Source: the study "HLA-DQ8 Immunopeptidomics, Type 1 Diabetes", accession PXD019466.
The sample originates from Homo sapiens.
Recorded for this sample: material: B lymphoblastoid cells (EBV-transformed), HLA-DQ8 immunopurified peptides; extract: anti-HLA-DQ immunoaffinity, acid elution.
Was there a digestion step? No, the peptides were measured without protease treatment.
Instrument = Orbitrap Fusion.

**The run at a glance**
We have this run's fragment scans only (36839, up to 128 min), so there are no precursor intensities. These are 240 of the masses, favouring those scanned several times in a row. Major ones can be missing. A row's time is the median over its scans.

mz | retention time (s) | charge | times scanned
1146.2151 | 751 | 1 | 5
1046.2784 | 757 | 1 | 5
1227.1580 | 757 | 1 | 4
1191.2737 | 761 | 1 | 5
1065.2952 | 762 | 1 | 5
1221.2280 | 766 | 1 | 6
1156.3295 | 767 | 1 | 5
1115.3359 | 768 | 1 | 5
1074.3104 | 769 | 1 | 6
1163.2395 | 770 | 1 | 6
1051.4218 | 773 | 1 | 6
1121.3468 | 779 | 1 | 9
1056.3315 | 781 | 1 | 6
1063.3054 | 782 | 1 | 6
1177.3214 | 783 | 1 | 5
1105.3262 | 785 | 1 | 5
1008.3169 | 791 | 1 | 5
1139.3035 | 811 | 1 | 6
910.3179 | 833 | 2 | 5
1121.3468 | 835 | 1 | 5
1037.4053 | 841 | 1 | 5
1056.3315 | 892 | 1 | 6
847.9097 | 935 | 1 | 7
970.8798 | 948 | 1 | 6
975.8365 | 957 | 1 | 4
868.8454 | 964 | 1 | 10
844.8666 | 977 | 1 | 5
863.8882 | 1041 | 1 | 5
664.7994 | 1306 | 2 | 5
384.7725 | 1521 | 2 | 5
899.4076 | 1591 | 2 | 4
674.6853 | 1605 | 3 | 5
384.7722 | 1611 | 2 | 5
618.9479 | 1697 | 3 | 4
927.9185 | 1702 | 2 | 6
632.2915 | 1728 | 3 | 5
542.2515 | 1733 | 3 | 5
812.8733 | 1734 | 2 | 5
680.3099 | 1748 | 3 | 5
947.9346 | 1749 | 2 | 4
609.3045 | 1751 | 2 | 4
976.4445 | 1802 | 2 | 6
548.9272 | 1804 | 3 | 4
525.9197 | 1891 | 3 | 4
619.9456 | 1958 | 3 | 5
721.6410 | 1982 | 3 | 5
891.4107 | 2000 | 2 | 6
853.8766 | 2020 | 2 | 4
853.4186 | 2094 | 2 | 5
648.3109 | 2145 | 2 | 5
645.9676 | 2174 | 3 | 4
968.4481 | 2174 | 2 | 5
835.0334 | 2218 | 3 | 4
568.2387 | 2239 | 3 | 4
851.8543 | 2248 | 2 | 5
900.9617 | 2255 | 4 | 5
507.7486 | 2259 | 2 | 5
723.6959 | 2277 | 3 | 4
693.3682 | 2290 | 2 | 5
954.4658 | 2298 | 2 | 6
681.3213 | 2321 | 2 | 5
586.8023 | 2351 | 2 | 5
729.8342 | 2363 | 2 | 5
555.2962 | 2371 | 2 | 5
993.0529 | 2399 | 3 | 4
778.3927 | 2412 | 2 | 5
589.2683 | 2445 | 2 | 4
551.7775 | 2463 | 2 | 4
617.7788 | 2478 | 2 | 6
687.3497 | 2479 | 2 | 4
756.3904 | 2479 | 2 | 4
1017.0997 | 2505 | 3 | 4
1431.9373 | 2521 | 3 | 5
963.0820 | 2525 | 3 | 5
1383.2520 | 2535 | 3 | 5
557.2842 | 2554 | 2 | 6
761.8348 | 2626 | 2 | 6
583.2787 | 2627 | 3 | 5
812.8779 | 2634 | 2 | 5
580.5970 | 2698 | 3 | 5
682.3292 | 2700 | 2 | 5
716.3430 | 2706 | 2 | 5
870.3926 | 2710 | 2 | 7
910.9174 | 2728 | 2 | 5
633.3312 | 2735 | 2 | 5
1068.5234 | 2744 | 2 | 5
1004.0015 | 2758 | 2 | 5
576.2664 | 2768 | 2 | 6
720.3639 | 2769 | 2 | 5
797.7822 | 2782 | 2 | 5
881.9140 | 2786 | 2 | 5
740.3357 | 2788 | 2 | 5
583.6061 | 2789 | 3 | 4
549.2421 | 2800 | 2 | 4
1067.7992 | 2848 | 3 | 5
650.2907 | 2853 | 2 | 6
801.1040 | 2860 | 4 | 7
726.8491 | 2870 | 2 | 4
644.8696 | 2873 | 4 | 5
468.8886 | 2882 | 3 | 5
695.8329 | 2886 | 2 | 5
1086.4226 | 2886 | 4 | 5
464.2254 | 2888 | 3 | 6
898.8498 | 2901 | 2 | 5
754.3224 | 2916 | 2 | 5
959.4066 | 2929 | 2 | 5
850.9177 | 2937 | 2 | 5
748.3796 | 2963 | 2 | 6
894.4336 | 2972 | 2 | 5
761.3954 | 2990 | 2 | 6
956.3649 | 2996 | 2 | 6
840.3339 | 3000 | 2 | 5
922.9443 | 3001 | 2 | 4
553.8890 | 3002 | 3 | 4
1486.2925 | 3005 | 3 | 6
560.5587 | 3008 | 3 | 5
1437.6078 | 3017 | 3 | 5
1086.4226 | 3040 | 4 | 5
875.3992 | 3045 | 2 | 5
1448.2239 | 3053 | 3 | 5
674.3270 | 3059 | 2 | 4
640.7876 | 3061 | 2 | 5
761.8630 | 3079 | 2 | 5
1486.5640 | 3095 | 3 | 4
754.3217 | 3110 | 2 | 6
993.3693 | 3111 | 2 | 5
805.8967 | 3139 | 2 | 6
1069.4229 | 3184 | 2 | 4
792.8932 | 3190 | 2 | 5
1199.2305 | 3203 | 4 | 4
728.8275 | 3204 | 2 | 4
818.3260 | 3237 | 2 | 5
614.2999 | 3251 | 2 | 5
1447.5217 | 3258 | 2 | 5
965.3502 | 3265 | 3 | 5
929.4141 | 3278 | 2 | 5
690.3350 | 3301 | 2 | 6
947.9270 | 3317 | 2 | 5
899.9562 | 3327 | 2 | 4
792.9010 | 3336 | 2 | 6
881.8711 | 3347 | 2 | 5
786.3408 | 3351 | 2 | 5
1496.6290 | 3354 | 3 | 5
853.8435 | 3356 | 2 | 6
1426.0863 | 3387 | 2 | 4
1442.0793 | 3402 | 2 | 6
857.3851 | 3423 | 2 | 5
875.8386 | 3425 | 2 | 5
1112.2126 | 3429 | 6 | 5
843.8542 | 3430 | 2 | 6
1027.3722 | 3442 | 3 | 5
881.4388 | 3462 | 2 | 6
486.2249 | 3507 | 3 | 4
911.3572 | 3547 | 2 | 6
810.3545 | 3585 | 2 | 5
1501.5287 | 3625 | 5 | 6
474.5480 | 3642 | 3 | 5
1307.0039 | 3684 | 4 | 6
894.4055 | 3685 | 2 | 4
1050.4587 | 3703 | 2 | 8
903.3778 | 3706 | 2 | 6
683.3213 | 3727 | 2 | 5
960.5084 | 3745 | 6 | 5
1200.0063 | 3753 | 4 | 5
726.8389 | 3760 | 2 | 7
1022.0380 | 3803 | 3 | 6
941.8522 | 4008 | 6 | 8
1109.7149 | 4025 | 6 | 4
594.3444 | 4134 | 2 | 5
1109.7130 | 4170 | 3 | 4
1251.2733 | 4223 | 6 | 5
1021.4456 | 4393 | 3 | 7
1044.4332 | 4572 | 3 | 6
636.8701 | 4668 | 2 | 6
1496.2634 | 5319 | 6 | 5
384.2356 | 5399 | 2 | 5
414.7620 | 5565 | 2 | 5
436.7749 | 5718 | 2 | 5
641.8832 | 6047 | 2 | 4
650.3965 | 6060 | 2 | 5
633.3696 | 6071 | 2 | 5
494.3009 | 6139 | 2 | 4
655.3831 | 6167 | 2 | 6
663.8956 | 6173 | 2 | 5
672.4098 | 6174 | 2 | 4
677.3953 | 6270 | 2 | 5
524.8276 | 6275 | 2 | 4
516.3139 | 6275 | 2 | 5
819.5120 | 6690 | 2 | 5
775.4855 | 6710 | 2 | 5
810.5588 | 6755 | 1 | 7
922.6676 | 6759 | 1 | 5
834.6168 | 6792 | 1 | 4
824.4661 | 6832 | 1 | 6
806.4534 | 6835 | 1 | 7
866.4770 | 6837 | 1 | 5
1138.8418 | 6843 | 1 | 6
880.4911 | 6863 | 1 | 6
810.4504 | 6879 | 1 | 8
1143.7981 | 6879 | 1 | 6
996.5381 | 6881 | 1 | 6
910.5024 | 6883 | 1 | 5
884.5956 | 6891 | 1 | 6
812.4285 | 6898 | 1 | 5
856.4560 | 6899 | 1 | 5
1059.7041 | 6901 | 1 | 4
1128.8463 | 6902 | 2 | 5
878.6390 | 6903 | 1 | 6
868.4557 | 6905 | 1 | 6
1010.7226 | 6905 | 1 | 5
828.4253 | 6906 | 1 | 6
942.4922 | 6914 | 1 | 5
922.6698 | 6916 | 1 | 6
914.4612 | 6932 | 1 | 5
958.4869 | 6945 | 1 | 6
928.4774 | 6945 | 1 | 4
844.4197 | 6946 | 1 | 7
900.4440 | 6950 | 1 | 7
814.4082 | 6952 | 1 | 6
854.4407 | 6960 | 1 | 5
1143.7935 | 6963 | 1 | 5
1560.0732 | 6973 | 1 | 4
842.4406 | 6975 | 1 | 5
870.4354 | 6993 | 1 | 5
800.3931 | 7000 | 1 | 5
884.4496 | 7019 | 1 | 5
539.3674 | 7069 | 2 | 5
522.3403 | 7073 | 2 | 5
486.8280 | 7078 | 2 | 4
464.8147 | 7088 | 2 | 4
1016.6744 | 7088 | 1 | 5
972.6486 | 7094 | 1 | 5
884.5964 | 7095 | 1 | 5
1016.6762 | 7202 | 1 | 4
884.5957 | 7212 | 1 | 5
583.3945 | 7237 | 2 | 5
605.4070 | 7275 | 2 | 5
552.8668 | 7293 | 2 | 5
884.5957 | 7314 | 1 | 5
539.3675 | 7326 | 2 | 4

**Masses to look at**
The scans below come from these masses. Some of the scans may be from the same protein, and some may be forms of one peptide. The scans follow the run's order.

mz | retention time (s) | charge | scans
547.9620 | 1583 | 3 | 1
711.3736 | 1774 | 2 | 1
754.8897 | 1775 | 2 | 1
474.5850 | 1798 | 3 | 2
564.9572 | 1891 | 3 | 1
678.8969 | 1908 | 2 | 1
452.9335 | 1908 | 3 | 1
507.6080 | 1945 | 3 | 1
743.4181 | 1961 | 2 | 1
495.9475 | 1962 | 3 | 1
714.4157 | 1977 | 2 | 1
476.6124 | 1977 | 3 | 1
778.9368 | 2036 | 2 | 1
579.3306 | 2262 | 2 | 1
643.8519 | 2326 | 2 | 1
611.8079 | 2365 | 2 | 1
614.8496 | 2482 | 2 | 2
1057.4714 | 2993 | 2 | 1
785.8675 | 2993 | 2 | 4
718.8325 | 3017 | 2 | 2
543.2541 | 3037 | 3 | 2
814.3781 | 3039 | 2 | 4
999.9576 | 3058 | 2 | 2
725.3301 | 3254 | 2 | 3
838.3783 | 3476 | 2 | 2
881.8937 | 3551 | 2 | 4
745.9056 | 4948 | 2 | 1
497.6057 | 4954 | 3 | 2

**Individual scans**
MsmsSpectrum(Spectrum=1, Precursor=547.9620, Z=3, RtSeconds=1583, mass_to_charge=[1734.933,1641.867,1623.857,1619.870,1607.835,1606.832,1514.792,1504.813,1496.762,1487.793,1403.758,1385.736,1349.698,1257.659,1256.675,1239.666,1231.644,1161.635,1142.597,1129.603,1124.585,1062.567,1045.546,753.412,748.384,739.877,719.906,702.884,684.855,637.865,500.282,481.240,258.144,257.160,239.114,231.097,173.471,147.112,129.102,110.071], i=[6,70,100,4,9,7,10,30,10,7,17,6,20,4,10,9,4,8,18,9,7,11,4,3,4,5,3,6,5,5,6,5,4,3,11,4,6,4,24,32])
Peak labels:
  147.112 y1 +K
  500.282 y4 +PQQ
  1062.567 y9
  1161.635 y10 +V
  637.865 y11^2+ +I
  1403.758 y12 +E
  1504.813 y13 +T
  239.114 b2 +HT
  481.240 b4 +EI
  1142.597 b10
  748.384 b13^2+ +PQQ
  129.102 y1-18
  257.160 y2-18
  258.144 y2-17
  1045.546 y9-17
  1385.736 y12-18
  1487.793 y13-17
  1124.585 b10-18
  1349.698 b12-18
  739.877 b13-17^2+
  1641.867 p
  231.097 internal TE
  110.071 H immonium
Peptide call: HTEIVFARTSPQQK
P(correct): 0.99
Competing matches: none

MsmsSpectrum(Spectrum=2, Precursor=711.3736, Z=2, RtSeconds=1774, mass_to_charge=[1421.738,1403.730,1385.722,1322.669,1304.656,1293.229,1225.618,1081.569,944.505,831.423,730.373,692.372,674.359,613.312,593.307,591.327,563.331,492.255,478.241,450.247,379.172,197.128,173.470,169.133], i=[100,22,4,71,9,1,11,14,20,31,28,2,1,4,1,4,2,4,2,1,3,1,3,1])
Peak labels:
  730.373 y6
  831.423 y7 +T
  944.505 y8 +L
  1081.569 y9 +H
  1225.618 y11 +GS
  613.312 y11^2+
  1322.669 y12 +P
  197.128 b2 +VP
  478.241 b5 +GSH
  591.327 b6 +L
  692.372 b7 +T
  1304.656 y12-18
  674.359 b7-18
  169.133 a2
  450.247 a5
  563.331 a6
  1421.738 p
  379.172 internal PGSH
  492.255 internal PGSHL
  593.307 internal PGSHLT
Peptide call: VPGSHLTPIERES
P(correct): 0.99
Competing matches: none

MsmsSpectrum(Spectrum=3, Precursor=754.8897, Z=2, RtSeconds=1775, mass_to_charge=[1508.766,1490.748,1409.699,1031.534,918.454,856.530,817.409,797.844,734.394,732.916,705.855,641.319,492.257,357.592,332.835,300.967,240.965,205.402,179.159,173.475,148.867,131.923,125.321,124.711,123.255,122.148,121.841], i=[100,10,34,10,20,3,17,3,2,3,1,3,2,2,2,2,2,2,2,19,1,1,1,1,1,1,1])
Against scan 2, this peptide measures about 87.03 Da heavier. Shifted by that mass: that scan's y6 to 817.409 (y7 here), y7 to 918.454 (y8 here), y12 to 1409.699 (y13 here).
Peak labels:
  817.409 y7
  918.454 y8 +T
  1409.699 y13
  1031.534 b10
  1508.766 p
  492.257 internal PGSHL
Peptide call: VPGSHLTPIERESS
P(correct): 0.90
Competing matches: none

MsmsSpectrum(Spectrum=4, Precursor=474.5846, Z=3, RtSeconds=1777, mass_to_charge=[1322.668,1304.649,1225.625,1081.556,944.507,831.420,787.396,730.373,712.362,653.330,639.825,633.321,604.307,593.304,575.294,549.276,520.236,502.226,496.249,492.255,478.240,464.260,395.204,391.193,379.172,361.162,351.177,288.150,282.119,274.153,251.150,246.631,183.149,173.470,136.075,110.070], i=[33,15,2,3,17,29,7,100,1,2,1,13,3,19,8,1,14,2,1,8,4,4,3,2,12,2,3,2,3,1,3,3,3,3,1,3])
The same neutral mass as scan 2, in a different charge state and at about the same time. The peaks in common include that scan's b5, y6, y7, y8, y9, y11 and y12.
Peak labels:
  391.193 y3 +RES
  520.236 y4 +E
  633.321 y5 +I
  730.373 y6 +P
  831.420 y7 +T
  944.507 y8 +L
  1081.556 y9 +H
  1225.625 y11 +GS
  1322.668 y12 +P
  478.240 b5
  502.226 y4-18
  712.362 y6-18
  604.307 y11-18^2+
  1304.649 y12-18
  653.330 y12-17^2+
  251.150 internal HL
  282.119 internal GSH
  379.172 internal PGSH
  395.204 internal GSHL
  492.255 internal PGSHL
  593.304 internal PGSHLT
  110.070 H immonium
Peptide call: VPGSHLTPIERES
P(correct): 0.99
Competing matches: none

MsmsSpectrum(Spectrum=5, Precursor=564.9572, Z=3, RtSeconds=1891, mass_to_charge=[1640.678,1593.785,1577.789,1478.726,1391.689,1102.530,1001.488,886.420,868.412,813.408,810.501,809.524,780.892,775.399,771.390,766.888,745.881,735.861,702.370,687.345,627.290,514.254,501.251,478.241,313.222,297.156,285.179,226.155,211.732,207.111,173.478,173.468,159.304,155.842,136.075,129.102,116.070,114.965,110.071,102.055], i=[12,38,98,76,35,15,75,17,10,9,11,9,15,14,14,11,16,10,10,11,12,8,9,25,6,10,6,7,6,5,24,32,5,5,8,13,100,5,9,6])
Against scan 3, this peptide measures about 184.08 Da heavier. Shifted by that mass: that scan's y7 to 1001.488 (y9 here), y8 to 1102.530 (y10 here), y13 to 1593.785 (y15 here).
Peak labels:
  116.070 y1 +P
  1001.488 y9
  501.251 y9^2+
  1102.530 y10 +T
  1593.785 y15
  478.241 b5
  702.370 b13^2+
  745.881 b14^2+ +S
  1577.789 b15 +S
  886.420 y8-18
  1478.726 y14-18
  780.892 b15-17^2+
  226.155 a3
  102.055 E immonium
  110.071 H immonium
Peptide call: VPGSHLTPIERESSSP
P(correct): 0.85
Competing matches: none

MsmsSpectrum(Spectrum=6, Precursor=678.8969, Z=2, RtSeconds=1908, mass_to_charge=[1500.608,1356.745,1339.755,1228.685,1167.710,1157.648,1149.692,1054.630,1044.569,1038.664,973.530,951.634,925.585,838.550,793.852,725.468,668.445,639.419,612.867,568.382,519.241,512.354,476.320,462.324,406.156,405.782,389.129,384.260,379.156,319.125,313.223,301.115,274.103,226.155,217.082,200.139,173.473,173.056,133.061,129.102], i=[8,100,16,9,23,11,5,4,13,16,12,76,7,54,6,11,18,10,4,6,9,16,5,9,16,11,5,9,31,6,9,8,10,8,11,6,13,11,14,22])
Peak labels:
  133.061 y1 +N
  319.125 y3 +EG
  406.156 y4 +S
  519.241 y5 +I
  973.530 y10
  1044.569 y11 +A
  1157.648 y12 +I
  1228.685 y13 +A
  200.139 b2 +KA
  313.223 b3 +I
  384.260 b4 +A
  512.354 b5 +K
  668.445 b7 +GV
  725.468 b8 +G
  838.550 b9 +I
  951.634 b10 +I
  476.320 b10^2+
  1038.664 b11 +S
  1167.710 b12 +E
  612.867 b13^2+ +G
  173.056 y2-17
  301.115 y3-18
  389.129 y4-17
  1149.692 b12-18
  217.082 internal SE
  274.103 internal SEG
Peptide call: KAIAKGVGIISEGN
P(correct): 0.99
Competing matches: none

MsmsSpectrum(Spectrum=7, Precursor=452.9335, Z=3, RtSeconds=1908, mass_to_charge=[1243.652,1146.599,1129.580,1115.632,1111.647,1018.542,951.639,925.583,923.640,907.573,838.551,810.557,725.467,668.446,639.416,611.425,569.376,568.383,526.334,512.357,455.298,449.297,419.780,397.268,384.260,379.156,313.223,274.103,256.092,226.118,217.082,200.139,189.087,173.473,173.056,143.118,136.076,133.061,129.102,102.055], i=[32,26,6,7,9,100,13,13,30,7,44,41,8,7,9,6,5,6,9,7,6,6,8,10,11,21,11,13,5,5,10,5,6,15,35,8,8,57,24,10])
Same neutral mass as scan 6, in a different charge state and at about the same time. Shared peaks include scan 6's b3, b4, b5, b7, b8, b9, b10 and y1.
Peak labels:
  133.061 y1 +N
  200.139 b2 +KA
  313.223 b3 +I
  384.260 b4 +A
  512.357 b5 +K
  569.376 b6 +G
  668.446 b7 +V
  725.467 b8 +G
  838.551 b9 +I
  419.780 b9^2+
  951.639 b10 +I
  173.056 y2-17
  810.557 a9
  923.640 a10
  256.092 internal SEG-18
  274.103 internal SEG
  102.055 E immonium
Peptide call: KAIAKGVGIISEGN
P(correct): 0.99
Competing matches: none

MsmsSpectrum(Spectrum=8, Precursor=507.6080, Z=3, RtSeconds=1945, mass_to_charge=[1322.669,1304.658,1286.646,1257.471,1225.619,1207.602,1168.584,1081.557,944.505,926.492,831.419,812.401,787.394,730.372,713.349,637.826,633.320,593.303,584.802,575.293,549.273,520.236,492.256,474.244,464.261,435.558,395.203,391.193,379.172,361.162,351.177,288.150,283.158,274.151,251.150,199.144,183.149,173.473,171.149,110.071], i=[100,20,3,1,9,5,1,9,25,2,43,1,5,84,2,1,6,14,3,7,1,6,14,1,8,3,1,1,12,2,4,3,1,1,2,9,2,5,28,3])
Compared with scan 2, the neutral mass is about 99.07 Da heavier. The peaks in common include scan 2's y6, y7, y8, y9, y11 and y12.
Peak labels:
  391.193 y3 +RES
  520.236 y4 +E
  633.320 y5 +I
  730.372 y6 +P
  831.419 y7 +T
  944.505 y8 +L
  1081.557 y9 +H
  1168.584 y10 +S
  584.802 y10^2+
  1225.619 y11 +G
  1322.669 y12 +P
  199.144 b2 +VV
  713.349 y6-17
  926.492 y8-18
  1207.602 y11-18
  1304.658 y12-18
  171.149 a2
  251.150 internal HL
  379.172 internal PGSH
  395.203 internal GSHL
  492.256 internal PGSHL
  593.303 internal PGSHLT
  110.071 H immonium
Peptide call: VVPGSHLTPIERES
P(correct): 0.99
Competing matches: none

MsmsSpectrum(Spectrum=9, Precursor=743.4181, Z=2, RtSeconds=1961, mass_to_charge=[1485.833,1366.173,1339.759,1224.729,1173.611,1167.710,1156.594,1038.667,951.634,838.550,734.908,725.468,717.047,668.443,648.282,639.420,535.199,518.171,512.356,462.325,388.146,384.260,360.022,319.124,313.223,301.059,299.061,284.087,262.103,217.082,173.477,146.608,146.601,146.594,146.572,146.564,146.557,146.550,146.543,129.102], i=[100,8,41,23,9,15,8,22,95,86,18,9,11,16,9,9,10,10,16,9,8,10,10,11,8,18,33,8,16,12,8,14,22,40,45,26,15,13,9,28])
Against scan 6, this peptide measures about 129.04 Da heavier. Shared peaks include that scan's b4, b5, b7, b8, b9, b10, b11 and b12. Shifted by that mass: that scan's y1 to 262.103 (y2 here), y4 to 535.199 (y5 here), y5 to 648.282 (y6 here), y11 to 1173.611 (y12 here).
Peak labels:
  262.103 y2 +NE
  319.124 y3 +G
  535.199 y5 +SE
  648.282 y6 +I
  1173.611 y12
  313.223 b3 +KAI
  384.260 b4 +A
  512.356 b5 +K
  668.443 b7 +GV
  725.468 b8 +G
  838.550 b9 +I
  951.634 b10 +I
  1038.667 b11 +S
  1167.710 b12 +E
  1224.729 b13 +G
  518.171 y5-17
  1156.594 y12-17
  734.908 p-17^2+
  1485.833 p
  217.082 internal SE
  388.146 internal SEGN
Peptide call: KAIAKGVGIISEGNE
P(correct): 0.99
Competing matches: none

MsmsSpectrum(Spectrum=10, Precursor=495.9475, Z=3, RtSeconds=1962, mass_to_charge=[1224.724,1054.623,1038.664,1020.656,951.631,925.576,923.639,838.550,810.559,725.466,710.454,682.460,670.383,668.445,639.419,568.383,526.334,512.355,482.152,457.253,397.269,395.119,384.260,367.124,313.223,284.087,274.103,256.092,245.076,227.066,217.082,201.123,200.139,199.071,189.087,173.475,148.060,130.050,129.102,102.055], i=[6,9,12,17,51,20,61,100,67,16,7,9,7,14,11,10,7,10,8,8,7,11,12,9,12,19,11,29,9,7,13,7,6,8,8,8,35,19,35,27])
The same neutral mass as scan 9, in a different charge state and at about the same time. The peaks in common include scan 9's b4, b5, b7, b8, b9, b10, b11 and b13.
Peak labels:
  148.060 y1 +E
  200.139 b2 +KA
  313.223 b3 +I
  384.260 b4 +A
  512.355 b5 +K
  668.445 b7 +GV
  725.466 b8 +G
  838.550 b9 +I
  951.631 b10 +I
  1038.664 b11 +S
  1224.724 b13 +EG
  130.050 y1-18
  245.076 y2-17
  1020.656 b11-18
  810.559 a9
  923.639 a10
  189.087 internal SE-28
  199.071 internal SE-18
  201.123 internal IS
  217.082 internal SE
  256.092 internal SEG-18
  274.103 internal SEG
  102.055 E immonium
Peptide call: KAIAKGVGIISEGNE
P(correct): 0.99
Competing matches: none

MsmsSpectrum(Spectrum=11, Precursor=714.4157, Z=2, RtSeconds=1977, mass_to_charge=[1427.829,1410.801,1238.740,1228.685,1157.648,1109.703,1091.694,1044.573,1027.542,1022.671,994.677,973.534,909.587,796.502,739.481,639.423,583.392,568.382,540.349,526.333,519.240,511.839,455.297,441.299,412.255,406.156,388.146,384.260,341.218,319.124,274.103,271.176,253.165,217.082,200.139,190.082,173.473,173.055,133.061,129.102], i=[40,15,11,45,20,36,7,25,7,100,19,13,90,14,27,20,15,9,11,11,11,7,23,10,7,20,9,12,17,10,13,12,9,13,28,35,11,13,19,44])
Compared with scan 6, the neutral mass is about 71.04 Da heavier. Recurring here: scan 6's y1, y3, y4, y5, y10, y11, y12 and y13. Moved by the same mass: that scan's b2 to 271.176 (b3 here), b3 to 384.260 (b4 here), b4 to 455.297 (b5 here), b5 to 583.392 (b6 here), b7 to 739.481 (b8 here).
Peak labels:
  133.061 y1 +N
  190.082 y2 +G
  319.124 y3 +E
  406.156 y4 +S
  519.240 y5 +I
  973.534 y10
  1044.573 y11 +A
  1157.648 y12 +I
  1228.685 y13 +A
  200.139 b2 +AK
  271.176 b3 +A
  384.260 b4 +I
  455.297 b5 +A
  583.392 b6 +K
  739.481 b8 +GV
  796.502 b9 +G
  909.587 b10 +I
  1022.671 b11 +I
  511.839 b11^2+
  1109.703 b12 +S
  1238.740 b13 +E
  173.055 y2-17
  388.146 y4-18
  1027.542 y11-17
  253.165 b3-18
  1091.694 b12-18
  994.677 a11
  1427.829 p
  217.082 internal SE
  274.103 internal SEG
Peptide call: AKAIAKGVGIISEGN
P(correct): 0.99
Competing matches: none

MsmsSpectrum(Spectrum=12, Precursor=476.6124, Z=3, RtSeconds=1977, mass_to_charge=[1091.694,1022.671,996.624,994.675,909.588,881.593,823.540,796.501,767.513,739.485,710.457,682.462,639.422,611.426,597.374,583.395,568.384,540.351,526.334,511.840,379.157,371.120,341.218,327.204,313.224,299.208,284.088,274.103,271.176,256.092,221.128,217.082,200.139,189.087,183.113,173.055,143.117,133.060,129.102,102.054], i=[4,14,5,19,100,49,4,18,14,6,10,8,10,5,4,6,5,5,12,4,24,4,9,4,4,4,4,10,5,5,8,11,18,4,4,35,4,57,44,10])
Same neutral mass as scan 11, at another charge and at about the same time. Recurring here: scan 11's b3, b6, b8, b9, b10, b11, b11^2+ and y1.
Peak labels:
  133.060 y1 +N
  200.139 b2 +AK
  271.176 b3 +A
  583.395 b6 +IAK
  739.485 b8 +GV
  796.501 b9 +G
  909.588 b10 +I
  1022.671 b11 +I
  511.840 b11^2+
  173.055 y2-17
  183.113 b2-17
  1091.694 b12-18
  881.593 a10
  994.675 a11
  189.087 internal SE-28
  217.082 internal SE
  256.092 internal SEG-18
  274.103 internal SEG
  313.224 internal KAI
  327.204 internal GVGI
  102.054 E immonium
Peptide call: AKAIAKGVGIISEGN
P(correct): 0.98
Competing matches: none

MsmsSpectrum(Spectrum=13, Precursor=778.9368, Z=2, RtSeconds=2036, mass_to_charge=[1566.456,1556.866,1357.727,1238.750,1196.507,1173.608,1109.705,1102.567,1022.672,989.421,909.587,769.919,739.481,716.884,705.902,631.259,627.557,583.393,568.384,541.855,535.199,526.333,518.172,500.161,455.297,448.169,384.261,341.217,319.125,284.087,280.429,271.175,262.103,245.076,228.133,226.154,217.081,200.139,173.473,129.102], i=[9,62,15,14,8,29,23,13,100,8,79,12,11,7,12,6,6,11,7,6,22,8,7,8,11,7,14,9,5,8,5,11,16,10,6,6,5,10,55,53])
Against scan 9, this peptide measures about 71.04 Da heavier. Recurring here: that scan's y2, y3, y5 and y12. Moved by the same mass: scan 9's b3 to 384.261 (b4 here), b4 to 455.297 (b5 here), b5 to 583.393 (b6 here), b7 to 739.481 (b8 here), b9 to 909.587 (b10 here).
Peak labels:
  262.103 y2 +NE
  319.125 y3 +G
  448.169 y4 +E
  535.199 y5 +S
  1102.567 y11
  1173.608 y12 +A
  1357.727 y14 +AI
  200.139 b2 +AK
  271.175 b3 +A
  384.261 b4 +I
  455.297 b5 +A
  583.393 b6 +K
  739.481 b8 +GV
  909.587 b10 +GI
  1022.672 b11 +I
  1109.705 b12 +S
  1238.750 b13 +E
  245.076 y2-17
  518.172 y5-17
  631.259 y6-17
  1556.866 p
  217.081 internal SE
Peptide call: AKAIAKGVGIISEGNE
P(correct): 0.98
Competing matches: none

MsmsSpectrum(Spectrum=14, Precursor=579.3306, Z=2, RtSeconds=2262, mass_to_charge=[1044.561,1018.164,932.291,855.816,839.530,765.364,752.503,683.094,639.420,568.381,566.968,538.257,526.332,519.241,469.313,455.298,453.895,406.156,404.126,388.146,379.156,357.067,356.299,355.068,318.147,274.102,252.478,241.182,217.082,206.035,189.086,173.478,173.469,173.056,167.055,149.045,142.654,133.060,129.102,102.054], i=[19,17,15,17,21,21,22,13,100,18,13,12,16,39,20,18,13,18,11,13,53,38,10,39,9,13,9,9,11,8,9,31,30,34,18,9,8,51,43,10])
Against scan 7, the neutral mass is about 199.13 Da lighter. Recurring here: that scan's y1. Moved by the same mass: that scan's b7 to 469.313 (b5 here), b8 to 526.332 (b6 here), b9 to 639.420 (b7 here), b10 to 752.503 (b8 here).
Peak labels:
  133.060 y1 +N
  406.156 y4 +SEG
  519.241 y5 +I
  1044.561 y11
  469.313 b5
  526.332 b6 +G
  639.420 b7 +I
  752.503 b8 +I
  839.530 b9 +S
  173.056 y2-17
  388.146 y4-18
  189.086 internal SE-28
  217.082 internal SE
  274.102 internal SEG
  102.054 E immonium
Peptide call: IAKGVGIISEGN
P(correct): 0.99
Competing matches: none

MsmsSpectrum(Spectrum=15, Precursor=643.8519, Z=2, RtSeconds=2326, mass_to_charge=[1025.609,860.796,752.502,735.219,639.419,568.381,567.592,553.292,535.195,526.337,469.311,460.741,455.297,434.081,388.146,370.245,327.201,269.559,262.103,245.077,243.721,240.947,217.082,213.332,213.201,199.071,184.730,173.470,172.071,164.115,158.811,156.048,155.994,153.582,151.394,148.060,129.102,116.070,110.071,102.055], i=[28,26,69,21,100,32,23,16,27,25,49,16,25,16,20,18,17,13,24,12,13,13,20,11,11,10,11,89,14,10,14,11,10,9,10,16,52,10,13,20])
Compared with scan 14, this peptide measures about 129.04 Da heavier. Recurring here: that scan's b5, b6, b7 and b8. Moved by the same mass: that scan's y1 to 262.103 (y2 here), y4 to 535.195 (y5 here).
Peak labels:
  148.060 y1 +E
  262.103 y2 +N
  535.195 y5 +SEG
  370.245 b4
  469.311 b5 +V
  526.337 b6 +G
  639.419 b7 +I
  752.502 b8 +I
  1025.609 b11 +SEG
  245.077 y2-17
  327.201 internal GVGI
  388.146 internal SEGN
  102.055 E immonium
Peptide call: IAKGVGIISEGNE
P(correct): 0.99
Competing matches: none

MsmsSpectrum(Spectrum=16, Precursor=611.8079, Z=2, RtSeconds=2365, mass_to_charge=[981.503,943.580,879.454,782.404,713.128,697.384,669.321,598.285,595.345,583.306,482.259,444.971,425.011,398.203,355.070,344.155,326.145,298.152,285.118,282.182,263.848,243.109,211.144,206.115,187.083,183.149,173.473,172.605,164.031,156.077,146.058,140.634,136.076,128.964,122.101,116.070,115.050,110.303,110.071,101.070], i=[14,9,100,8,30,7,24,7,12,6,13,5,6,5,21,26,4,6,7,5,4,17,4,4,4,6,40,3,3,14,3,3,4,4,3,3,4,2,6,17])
Peak labels:
  156.077 y1 +H
  285.118 y2 +E
  398.203 y3 +I
  598.285 y5 +AE
  669.321 y6 +A
  782.404 y7 +I
  879.454 y8 +P
  115.050 b2 +GG
  243.109 b3 +Q
  344.155 b4 +T
  326.145 b4-18
  183.149 internal PI-28
  211.144 internal PI
  282.182 internal PIA
  482.259 internal PIAAE
  595.345 internal PIAAEI
  101.070 Q immonium
  110.071 H immonium
Peptide call: GGQTPIAAEIEH
P(correct): 0.99
Competing matches: none

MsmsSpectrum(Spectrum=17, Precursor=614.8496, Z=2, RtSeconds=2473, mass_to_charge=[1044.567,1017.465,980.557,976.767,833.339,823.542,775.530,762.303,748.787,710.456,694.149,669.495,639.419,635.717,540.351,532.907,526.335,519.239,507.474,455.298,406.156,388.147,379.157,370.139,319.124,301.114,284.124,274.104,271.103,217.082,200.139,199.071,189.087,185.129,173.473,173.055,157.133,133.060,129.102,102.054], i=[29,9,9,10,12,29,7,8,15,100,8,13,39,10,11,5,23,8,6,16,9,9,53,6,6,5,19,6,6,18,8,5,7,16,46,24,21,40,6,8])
Compared with scan 14, the neutral mass is about 71.04 Da heavier. Recurring here: that scan's y1, y4, y5 and y11. Shifted by that mass: scan 14's b5 to 540.351 (b6 here), b7 to 710.456 (b8 here), b8 to 823.542 (b9 here).
Peak labels:
  133.060 y1 +N
  319.124 y3 +EG
  406.156 y4 +S
  519.239 y5 +I
  1044.567 y11
  185.129 b2 +AI
  540.351 b6
  710.456 b8 +GI
  823.542 b9 +I
  173.055 y2-17
  301.114 y3-18
  388.147 y4-18
  157.133 a2
  189.087 internal SE-28
  199.071 internal SE-18
  200.139 internal AK
  217.082 internal SE
  274.104 internal SEG
  102.054 E immonium
Peptide call: AIAKGVGIISEGN
P(correct): 0.99
Competing matches: none

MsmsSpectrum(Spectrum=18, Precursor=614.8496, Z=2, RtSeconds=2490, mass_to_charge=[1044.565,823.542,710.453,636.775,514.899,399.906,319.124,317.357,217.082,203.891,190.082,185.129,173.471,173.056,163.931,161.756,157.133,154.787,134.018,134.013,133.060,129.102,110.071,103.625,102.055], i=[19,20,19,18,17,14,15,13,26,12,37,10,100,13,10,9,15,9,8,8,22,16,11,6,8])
Same precursor as scan 17 and at about the same time. Recurring here: that scan's b2, b8, b9, y1, y3 and y11.
Peak labels:
  133.060 y1 +N
  190.082 y2 +G
  319.124 y3 +E
  1044.565 y11
  185.129 b2 +AI
  710.453 b8
  823.542 b9 +I
  173.056 y2-17
  157.133 a2
  102.055 E immonium
Peptide call: AIAKGVGIISEGN
P(correct): 0.99
Competing matches: none

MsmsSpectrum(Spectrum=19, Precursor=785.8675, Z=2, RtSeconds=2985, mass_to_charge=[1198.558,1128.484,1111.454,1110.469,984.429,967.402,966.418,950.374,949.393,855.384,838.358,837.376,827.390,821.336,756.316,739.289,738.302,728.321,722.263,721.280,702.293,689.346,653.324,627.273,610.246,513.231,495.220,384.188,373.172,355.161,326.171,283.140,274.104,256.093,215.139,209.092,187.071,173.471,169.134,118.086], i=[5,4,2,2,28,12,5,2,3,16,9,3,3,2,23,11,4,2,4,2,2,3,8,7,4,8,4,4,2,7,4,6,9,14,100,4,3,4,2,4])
Peak labels:
  118.086 y1 +V
  215.139 y2 +P
  1198.558 y11
  187.071 b2 +AD
  274.104 b3 +S
  373.172 b4 +V
  1128.484 b11
  326.171 y3-18
  256.093 b3-18
  355.161 b4-18
  1110.469 b11-18
  1111.454 b11-17
  283.140 internal PAN
  384.188 internal PANT
  513.231 internal PANTE
  627.273 internal PANTEN
Peptide call: ADSVPANTENEVEPV
P(correct): 0.90
Competing matches: none

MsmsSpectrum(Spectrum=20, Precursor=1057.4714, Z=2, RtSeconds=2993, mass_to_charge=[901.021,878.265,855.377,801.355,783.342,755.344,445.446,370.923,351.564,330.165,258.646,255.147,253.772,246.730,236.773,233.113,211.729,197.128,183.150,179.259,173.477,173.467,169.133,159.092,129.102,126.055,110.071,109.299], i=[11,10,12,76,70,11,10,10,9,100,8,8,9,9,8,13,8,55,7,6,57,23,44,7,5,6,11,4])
Peak labels: none
Peptide call: no confident match

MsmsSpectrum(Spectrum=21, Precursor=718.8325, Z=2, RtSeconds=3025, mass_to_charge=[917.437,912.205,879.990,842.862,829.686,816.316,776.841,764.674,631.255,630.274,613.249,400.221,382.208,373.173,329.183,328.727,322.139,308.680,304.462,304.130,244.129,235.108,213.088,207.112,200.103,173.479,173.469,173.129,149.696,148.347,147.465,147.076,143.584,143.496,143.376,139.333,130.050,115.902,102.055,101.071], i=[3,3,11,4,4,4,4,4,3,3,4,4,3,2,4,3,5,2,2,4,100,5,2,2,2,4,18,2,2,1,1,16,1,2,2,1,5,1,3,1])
Peak labels:
  147.076 y1 +Q
  244.129 y2 +P
  373.173 y3 +E
  631.255 y5 +EE
  235.108 b2 +AY
  322.139 b3 +S
  130.050 y1-17
  613.249 y5-18
  304.130 b3-18
  917.437 b9-18
  207.112 a2
  200.103 internal QA
  329.183 internal SIQ
  400.221 internal SIQA
  101.071 Q immonium
  102.055 E immonium
Peptide call: AYSIQAATEEEPQ
P(correct): 0.95
Competing matches: none

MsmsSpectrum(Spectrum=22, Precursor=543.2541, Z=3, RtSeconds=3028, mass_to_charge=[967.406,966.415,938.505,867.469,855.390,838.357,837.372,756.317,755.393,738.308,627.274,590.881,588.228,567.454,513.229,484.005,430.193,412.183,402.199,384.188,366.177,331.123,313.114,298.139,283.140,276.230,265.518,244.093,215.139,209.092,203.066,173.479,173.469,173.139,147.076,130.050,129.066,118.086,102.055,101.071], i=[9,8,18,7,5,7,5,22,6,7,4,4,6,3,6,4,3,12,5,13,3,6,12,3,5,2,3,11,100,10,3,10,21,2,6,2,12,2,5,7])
Relative to scan 19, the neutral mass is about 57.02 Da heavier. Recurring here: scan 19's y1 and y2. Shifted by that mass: that scan's b2 to 244.093 (b3 here), b3 to 331.123 (b4 here), b4 to 430.193 (b5 here).
Peak labels:
  118.086 y1 +V
  215.139 y2 +P
  129.066 b2 +GA
  244.093 b3 +D
  331.123 b4 +S
  430.193 b5 +V
  313.114 b4-18
  412.183 b5-18
  101.071 a2
  402.199 a5
  203.066 internal DS
  283.140 internal PAN
  384.188 internal PANT
  513.229 internal PANTE
  627.274 internal PANTEN
  102.055 E immonium
Peptide call: GADSVPANTENEVEPV
P(correct): 0.90
Competing matches: none

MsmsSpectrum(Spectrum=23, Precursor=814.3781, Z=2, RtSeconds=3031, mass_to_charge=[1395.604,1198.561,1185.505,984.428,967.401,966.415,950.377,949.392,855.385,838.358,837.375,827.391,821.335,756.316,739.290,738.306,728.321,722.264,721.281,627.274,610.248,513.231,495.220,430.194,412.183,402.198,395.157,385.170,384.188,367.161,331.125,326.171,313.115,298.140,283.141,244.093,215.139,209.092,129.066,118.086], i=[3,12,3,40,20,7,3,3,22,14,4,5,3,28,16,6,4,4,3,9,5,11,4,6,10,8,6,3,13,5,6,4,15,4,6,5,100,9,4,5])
The same neutral mass as scan 22, in a different charge state and at about the same time. Recurring here: scan 22's b2, b3, b4, b5, y1 and y2.
Peak labels:
  118.086 y1 +V
  215.139 y2 +P
  1198.561 y11
  129.066 b2 +GA
  244.093 b3 +D
  331.125 b4 +S
  430.194 b5 +V
  1185.505 b12
  326.171 y3-18
  313.115 b4-18
  412.183 b5-18
  1395.604 b14-18
  402.198 a5
  283.141 internal PAN
  384.188 internal PANT
  513.231 internal PANTE
  627.274 internal PANTEN
Peptide call: GADSVPANTENEVEPV
P(correct): 0.90
Competing matches: none

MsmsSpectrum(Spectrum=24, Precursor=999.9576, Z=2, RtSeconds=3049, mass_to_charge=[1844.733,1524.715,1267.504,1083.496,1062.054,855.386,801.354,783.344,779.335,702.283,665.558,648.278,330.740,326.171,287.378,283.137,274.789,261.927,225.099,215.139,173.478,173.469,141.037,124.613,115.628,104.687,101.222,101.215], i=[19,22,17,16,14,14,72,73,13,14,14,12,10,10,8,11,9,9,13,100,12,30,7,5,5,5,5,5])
Relative to scan 23, the neutral mass is about 371.16 Da heavier. Shared peaks include scan 23's y2. Shifted by that mass: scan 23's b4 to 702.283 (b7 here), b5 to 801.354 (b8 here).
Peak labels:
  215.139 y2 +PV
  225.099 b2 +HS
  702.283 b7
  801.354 b8 +V
  1083.496 b11 +PAN
  326.171 y3-18
  783.344 b8-18
  648.278 b13-18^2+
Peptide call: HSFGADSVPANTENEVEPV
P(correct): 0.90
Competing matches: none

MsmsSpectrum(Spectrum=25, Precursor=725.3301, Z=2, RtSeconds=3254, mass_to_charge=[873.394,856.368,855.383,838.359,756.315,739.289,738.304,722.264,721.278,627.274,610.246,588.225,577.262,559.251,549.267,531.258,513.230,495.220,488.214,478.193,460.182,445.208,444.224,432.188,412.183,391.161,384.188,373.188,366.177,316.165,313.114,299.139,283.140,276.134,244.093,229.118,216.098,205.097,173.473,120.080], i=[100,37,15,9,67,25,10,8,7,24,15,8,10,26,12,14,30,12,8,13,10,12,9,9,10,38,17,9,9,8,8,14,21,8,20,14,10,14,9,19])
Peak labels:
  873.394 y8
  205.097 b2 +FG
  276.134 b3 +A
  391.161 b4 +D
  478.193 b5 +S
  577.262 b6 +V
  229.118 y2-18
  855.383 y8-18
  856.368 y8-17
  460.182 b5-18
  559.251 b6-18
  549.267 a6
  216.098 internal NT
  244.093 internal EN
  283.140 internal PAN
  384.188 internal PANT
  513.230 internal PANTE
  627.274 internal PANTEN
  120.080 F immonium
Peptide call: FGADSVPANTENEV
P(correct): 0.90
Competing matches: none

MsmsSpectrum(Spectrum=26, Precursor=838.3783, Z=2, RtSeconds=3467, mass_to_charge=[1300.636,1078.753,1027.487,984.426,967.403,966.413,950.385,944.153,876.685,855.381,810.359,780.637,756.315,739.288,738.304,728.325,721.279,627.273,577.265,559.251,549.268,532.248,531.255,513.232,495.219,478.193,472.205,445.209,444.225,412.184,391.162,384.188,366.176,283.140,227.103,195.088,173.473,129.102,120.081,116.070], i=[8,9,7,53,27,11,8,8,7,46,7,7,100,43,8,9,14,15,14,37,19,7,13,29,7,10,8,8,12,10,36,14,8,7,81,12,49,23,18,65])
Against scan 25, this peptide measures about 226.10 Da heavier. Recurring here: that scan's b4, b5 and b6.
Peak labels:
  116.070 y1 +P
  391.162 b4
  478.193 b5 +S
  577.265 b6 +V
  227.103 y2-18
  984.426 y9-18
  559.251 b6-18
  549.268 a6
  283.140 internal PAN
  384.188 internal PANT
  472.205 internal ENEV
  513.232 internal PANTE
  627.273 internal PANTEN
  120.081 F immonium
Peptide call: FGADSVPANTENEVEP
P(correct): 0.90
Competing matches: none

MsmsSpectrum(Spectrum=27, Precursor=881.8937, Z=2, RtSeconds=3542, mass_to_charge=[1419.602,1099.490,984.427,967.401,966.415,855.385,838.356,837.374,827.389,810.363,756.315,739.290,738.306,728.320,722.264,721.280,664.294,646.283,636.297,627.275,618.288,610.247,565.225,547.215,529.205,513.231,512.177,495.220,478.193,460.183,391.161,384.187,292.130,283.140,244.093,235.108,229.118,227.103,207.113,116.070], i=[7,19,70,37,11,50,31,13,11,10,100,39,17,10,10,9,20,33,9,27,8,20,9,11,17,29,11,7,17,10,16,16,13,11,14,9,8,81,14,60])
Compared with scan 26, this peptide measures about 87.03 Da heavier. Shared peaks include that scan's y1. Moved by the same mass: scan 26's b4 to 478.193 (b5 here), b5 to 565.225 (b6 here), b6 to 664.294 (b7 here).
Peak labels:
  116.070 y1 +P
  1099.490 y10
  235.108 b2 +SF
  292.130 b3 +G
  478.193 b5 +AD
  565.225 b6 +S
  664.294 b7 +V
  1419.602 b14
  227.103 y2-18
  984.427 y9-18
  460.183 b5-18
  547.215 b6-18
  646.283 b7-18
  207.113 a2
  636.297 a7
  229.118 internal EV
  244.093 internal EN
  283.140 internal PAN
  384.187 internal PANT
  391.161 internal FGAD
  513.231 internal PANTE
  627.275 internal PANTEN
Peptide call: SFGADSVPANTENEVEP
P(correct): 0.90
Competing matches: none

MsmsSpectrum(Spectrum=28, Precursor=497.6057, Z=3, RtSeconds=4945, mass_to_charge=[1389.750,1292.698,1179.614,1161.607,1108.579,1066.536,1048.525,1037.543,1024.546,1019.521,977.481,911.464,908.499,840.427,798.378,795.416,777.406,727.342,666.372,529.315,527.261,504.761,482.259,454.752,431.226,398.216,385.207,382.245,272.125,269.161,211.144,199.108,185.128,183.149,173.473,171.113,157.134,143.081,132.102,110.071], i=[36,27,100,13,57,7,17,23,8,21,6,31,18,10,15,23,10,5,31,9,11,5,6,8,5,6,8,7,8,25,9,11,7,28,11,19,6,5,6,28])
Peak labels:
  132.102 y1 +I
  269.161 y2 +H
  382.245 y3 +I
  529.315 y4 +F
  666.372 y5 +H
  795.416 y6 +E
  908.499 y7 +I
  454.752 y7^2+
  1037.543 y8 +E
  1108.579 y9 +A
  1179.614 y10 +A
  1292.698 y11 +I
  1389.750 y12 +P
  199.108 b2 +TP
  777.406 y6-18
  1019.521 y8-18
  1161.607 y10-18
  171.113 a2
  143.081 internal AA
  157.134 internal IA-28
  183.149 internal PI-28
  185.128 internal IA
  211.144 internal PI
  272.125 internal AAE
  385.207 internal IAAE
  398.216 internal HFI
  482.259 internal PIAAE
  527.261 internal IEHF
  110.071 H immonium
Peptide call: TPIAAEIEHFIHI
P(correct): 0.75
Competing matches: TPIAAEIEHFIHL (prob. 0.25)
These differ only by I and L, which have the same mass.

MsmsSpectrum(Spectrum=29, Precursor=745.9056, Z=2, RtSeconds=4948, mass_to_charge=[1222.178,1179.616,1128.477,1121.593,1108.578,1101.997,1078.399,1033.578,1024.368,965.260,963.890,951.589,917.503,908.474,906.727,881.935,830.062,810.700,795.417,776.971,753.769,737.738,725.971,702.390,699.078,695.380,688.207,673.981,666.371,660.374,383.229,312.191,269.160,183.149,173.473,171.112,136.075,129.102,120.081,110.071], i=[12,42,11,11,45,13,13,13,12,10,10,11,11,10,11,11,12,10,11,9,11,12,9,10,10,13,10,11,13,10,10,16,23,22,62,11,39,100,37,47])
Peak labels:
  269.160 y2 +HI
  666.371 y5 +HFI
  795.417 y6 +E
  1108.578 y9 +AEI
  1179.616 y10 +A
  695.380 y12^2+ +PI
  312.191 b3 +TPI
  383.229 b4 +A
  171.112 a2
  110.071 H immonium
  120.081 F immonium
Peptide call: TPIAAEIEHFIHI
P(correct): 0.75
Competing matches: TPIAAEIEHFIHL (prob. 0.25)
These differ only by I and L, which have the same mass.

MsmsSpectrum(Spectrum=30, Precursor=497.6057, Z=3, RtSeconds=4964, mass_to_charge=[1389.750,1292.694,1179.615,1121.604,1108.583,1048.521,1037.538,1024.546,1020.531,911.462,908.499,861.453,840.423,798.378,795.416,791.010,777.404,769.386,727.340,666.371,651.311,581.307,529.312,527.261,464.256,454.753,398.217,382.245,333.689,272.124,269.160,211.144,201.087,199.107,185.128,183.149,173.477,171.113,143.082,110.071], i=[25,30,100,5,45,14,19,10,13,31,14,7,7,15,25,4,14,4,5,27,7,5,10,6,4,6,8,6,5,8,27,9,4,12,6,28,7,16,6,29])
Peak labels:
  269.160 y2 +HI
  382.245 y3 +I
  529.312 y4 +F
  666.371 y5 +H
  333.689 y5^2+
  795.416 y6 +E
  908.499 y7 +I
  454.753 y7^2+
  1037.538 y8 +E
  1108.583 y9 +A
  1179.615 y10 +A
  1292.694 y11 +I
  1389.750 y12 +P
  199.107 b2 +TP
  777.404 y6-18
  581.307 y10-18^2+
  171.113 a2
  143.082 internal AA
  183.149 internal PI-28
  185.128 internal IA
  201.087 internal AE
  211.144 internal PI
  272.124 internal AAE
  398.217 internal HFI
  527.261 internal IEHF
  110.071 H immonium
Peptide call: TPIAAEIEHFIHI
P(correct): 0.75
Competing matches: TPIAAEIEHFIHL (prob. 0.25)
These differ only by I and L, which have the same mass.

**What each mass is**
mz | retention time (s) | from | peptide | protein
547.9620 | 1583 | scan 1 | HTEIVFARTSPQQK | ATP1A1 (or a close relative)
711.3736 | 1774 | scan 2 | VPGSHLTPIERES | IFNGR1
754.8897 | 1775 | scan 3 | VPGSHLTPIERESS | IFNGR1
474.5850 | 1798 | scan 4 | VPGSHLTPIERES | IFNGR1
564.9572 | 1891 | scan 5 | VPGSHLTPIERESSSP | IFNGR1
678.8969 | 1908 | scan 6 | KAIAKGVGIISEGN | ATP1A1 (or a close relative)
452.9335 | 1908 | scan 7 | KAIAKGVGIISEGN | ATP1A1 (or a close relative)
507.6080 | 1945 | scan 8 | VVPGSHLTPIERES | IFNGR1
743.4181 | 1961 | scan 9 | KAIAKGVGIISEGNE | ATP1A1 (or a close relative)
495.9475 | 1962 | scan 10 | KAIAKGVGIISEGNE | ATP1A1 (or a close relative)
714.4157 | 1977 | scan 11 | AKAIAKGVGIISEGN | ATP1A1 (or a close relative)
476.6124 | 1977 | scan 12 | AKAIAKGVGIISEGN | ATP1A1 (or a close relative)
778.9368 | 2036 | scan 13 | AKAIAKGVGIISEGNE | ATP1A1 (or a close relative)
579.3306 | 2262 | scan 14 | IAKGVGIISEGN | ATP1A1 (or a close relative)
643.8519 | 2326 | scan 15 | IAKGVGIISEGNE | ATP1A1 (or a close relative)
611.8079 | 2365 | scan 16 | GGQTPIAAEIEH | ATP1A1
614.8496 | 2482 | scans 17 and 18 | AIAKGVGIISEGN | ATP1A1 (or a close relative)
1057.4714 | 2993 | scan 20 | unlabelled | -
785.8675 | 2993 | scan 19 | ADSVPANTENEVEPV | APP
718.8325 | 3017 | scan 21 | AYSIQAATEEEPQ | ATP1A1
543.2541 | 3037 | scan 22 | GADSVPANTENEVEPV | APP
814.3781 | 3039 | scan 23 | GADSVPANTENEVEPV | APP
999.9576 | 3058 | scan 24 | HSFGADSVPANTENEVEPV | APP
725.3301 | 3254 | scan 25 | FGADSVPANTENEV | APP
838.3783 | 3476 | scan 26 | FGADSVPANTENEVEP | APP
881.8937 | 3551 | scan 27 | SFGADSVPANTENEVEP | APP
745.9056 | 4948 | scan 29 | TPIAAEIEHFIHI (I or L uncertain) | ATP1A1 (or a close relative)
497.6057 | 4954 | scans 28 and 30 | TPIAAEIEHFIHI (I or L uncertain) | ATP1A1 (or a close relative)

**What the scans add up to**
- Scans 1, 6, 7, 9, 10, 11, 12, 13, 14, 15, 16, 17, 18, 21, 28, 29 and 30: 11 peptides of Sodium/potassium-transporting ATPase subunit alpha-1 (ATP1A1, P05023). These scans cover residues 114-126, 279-294, 624-639 and 685-698 of its 1023 residues. 9 of the peptides could also come from a close relative.
- Scans 2, 3, 4, 5 and 8: 4 peptides of Interferon gamma receptor 1 (IFNGR1, P15260). These scans cover residues 365-381 of its 489 residues.
- Scans 19, 22, 23, 24, 25, 26 and 27: 6 peptides of Amyloid-beta precursor protein (APP, P05067). These scans cover residues 622-640 of its 770 residues.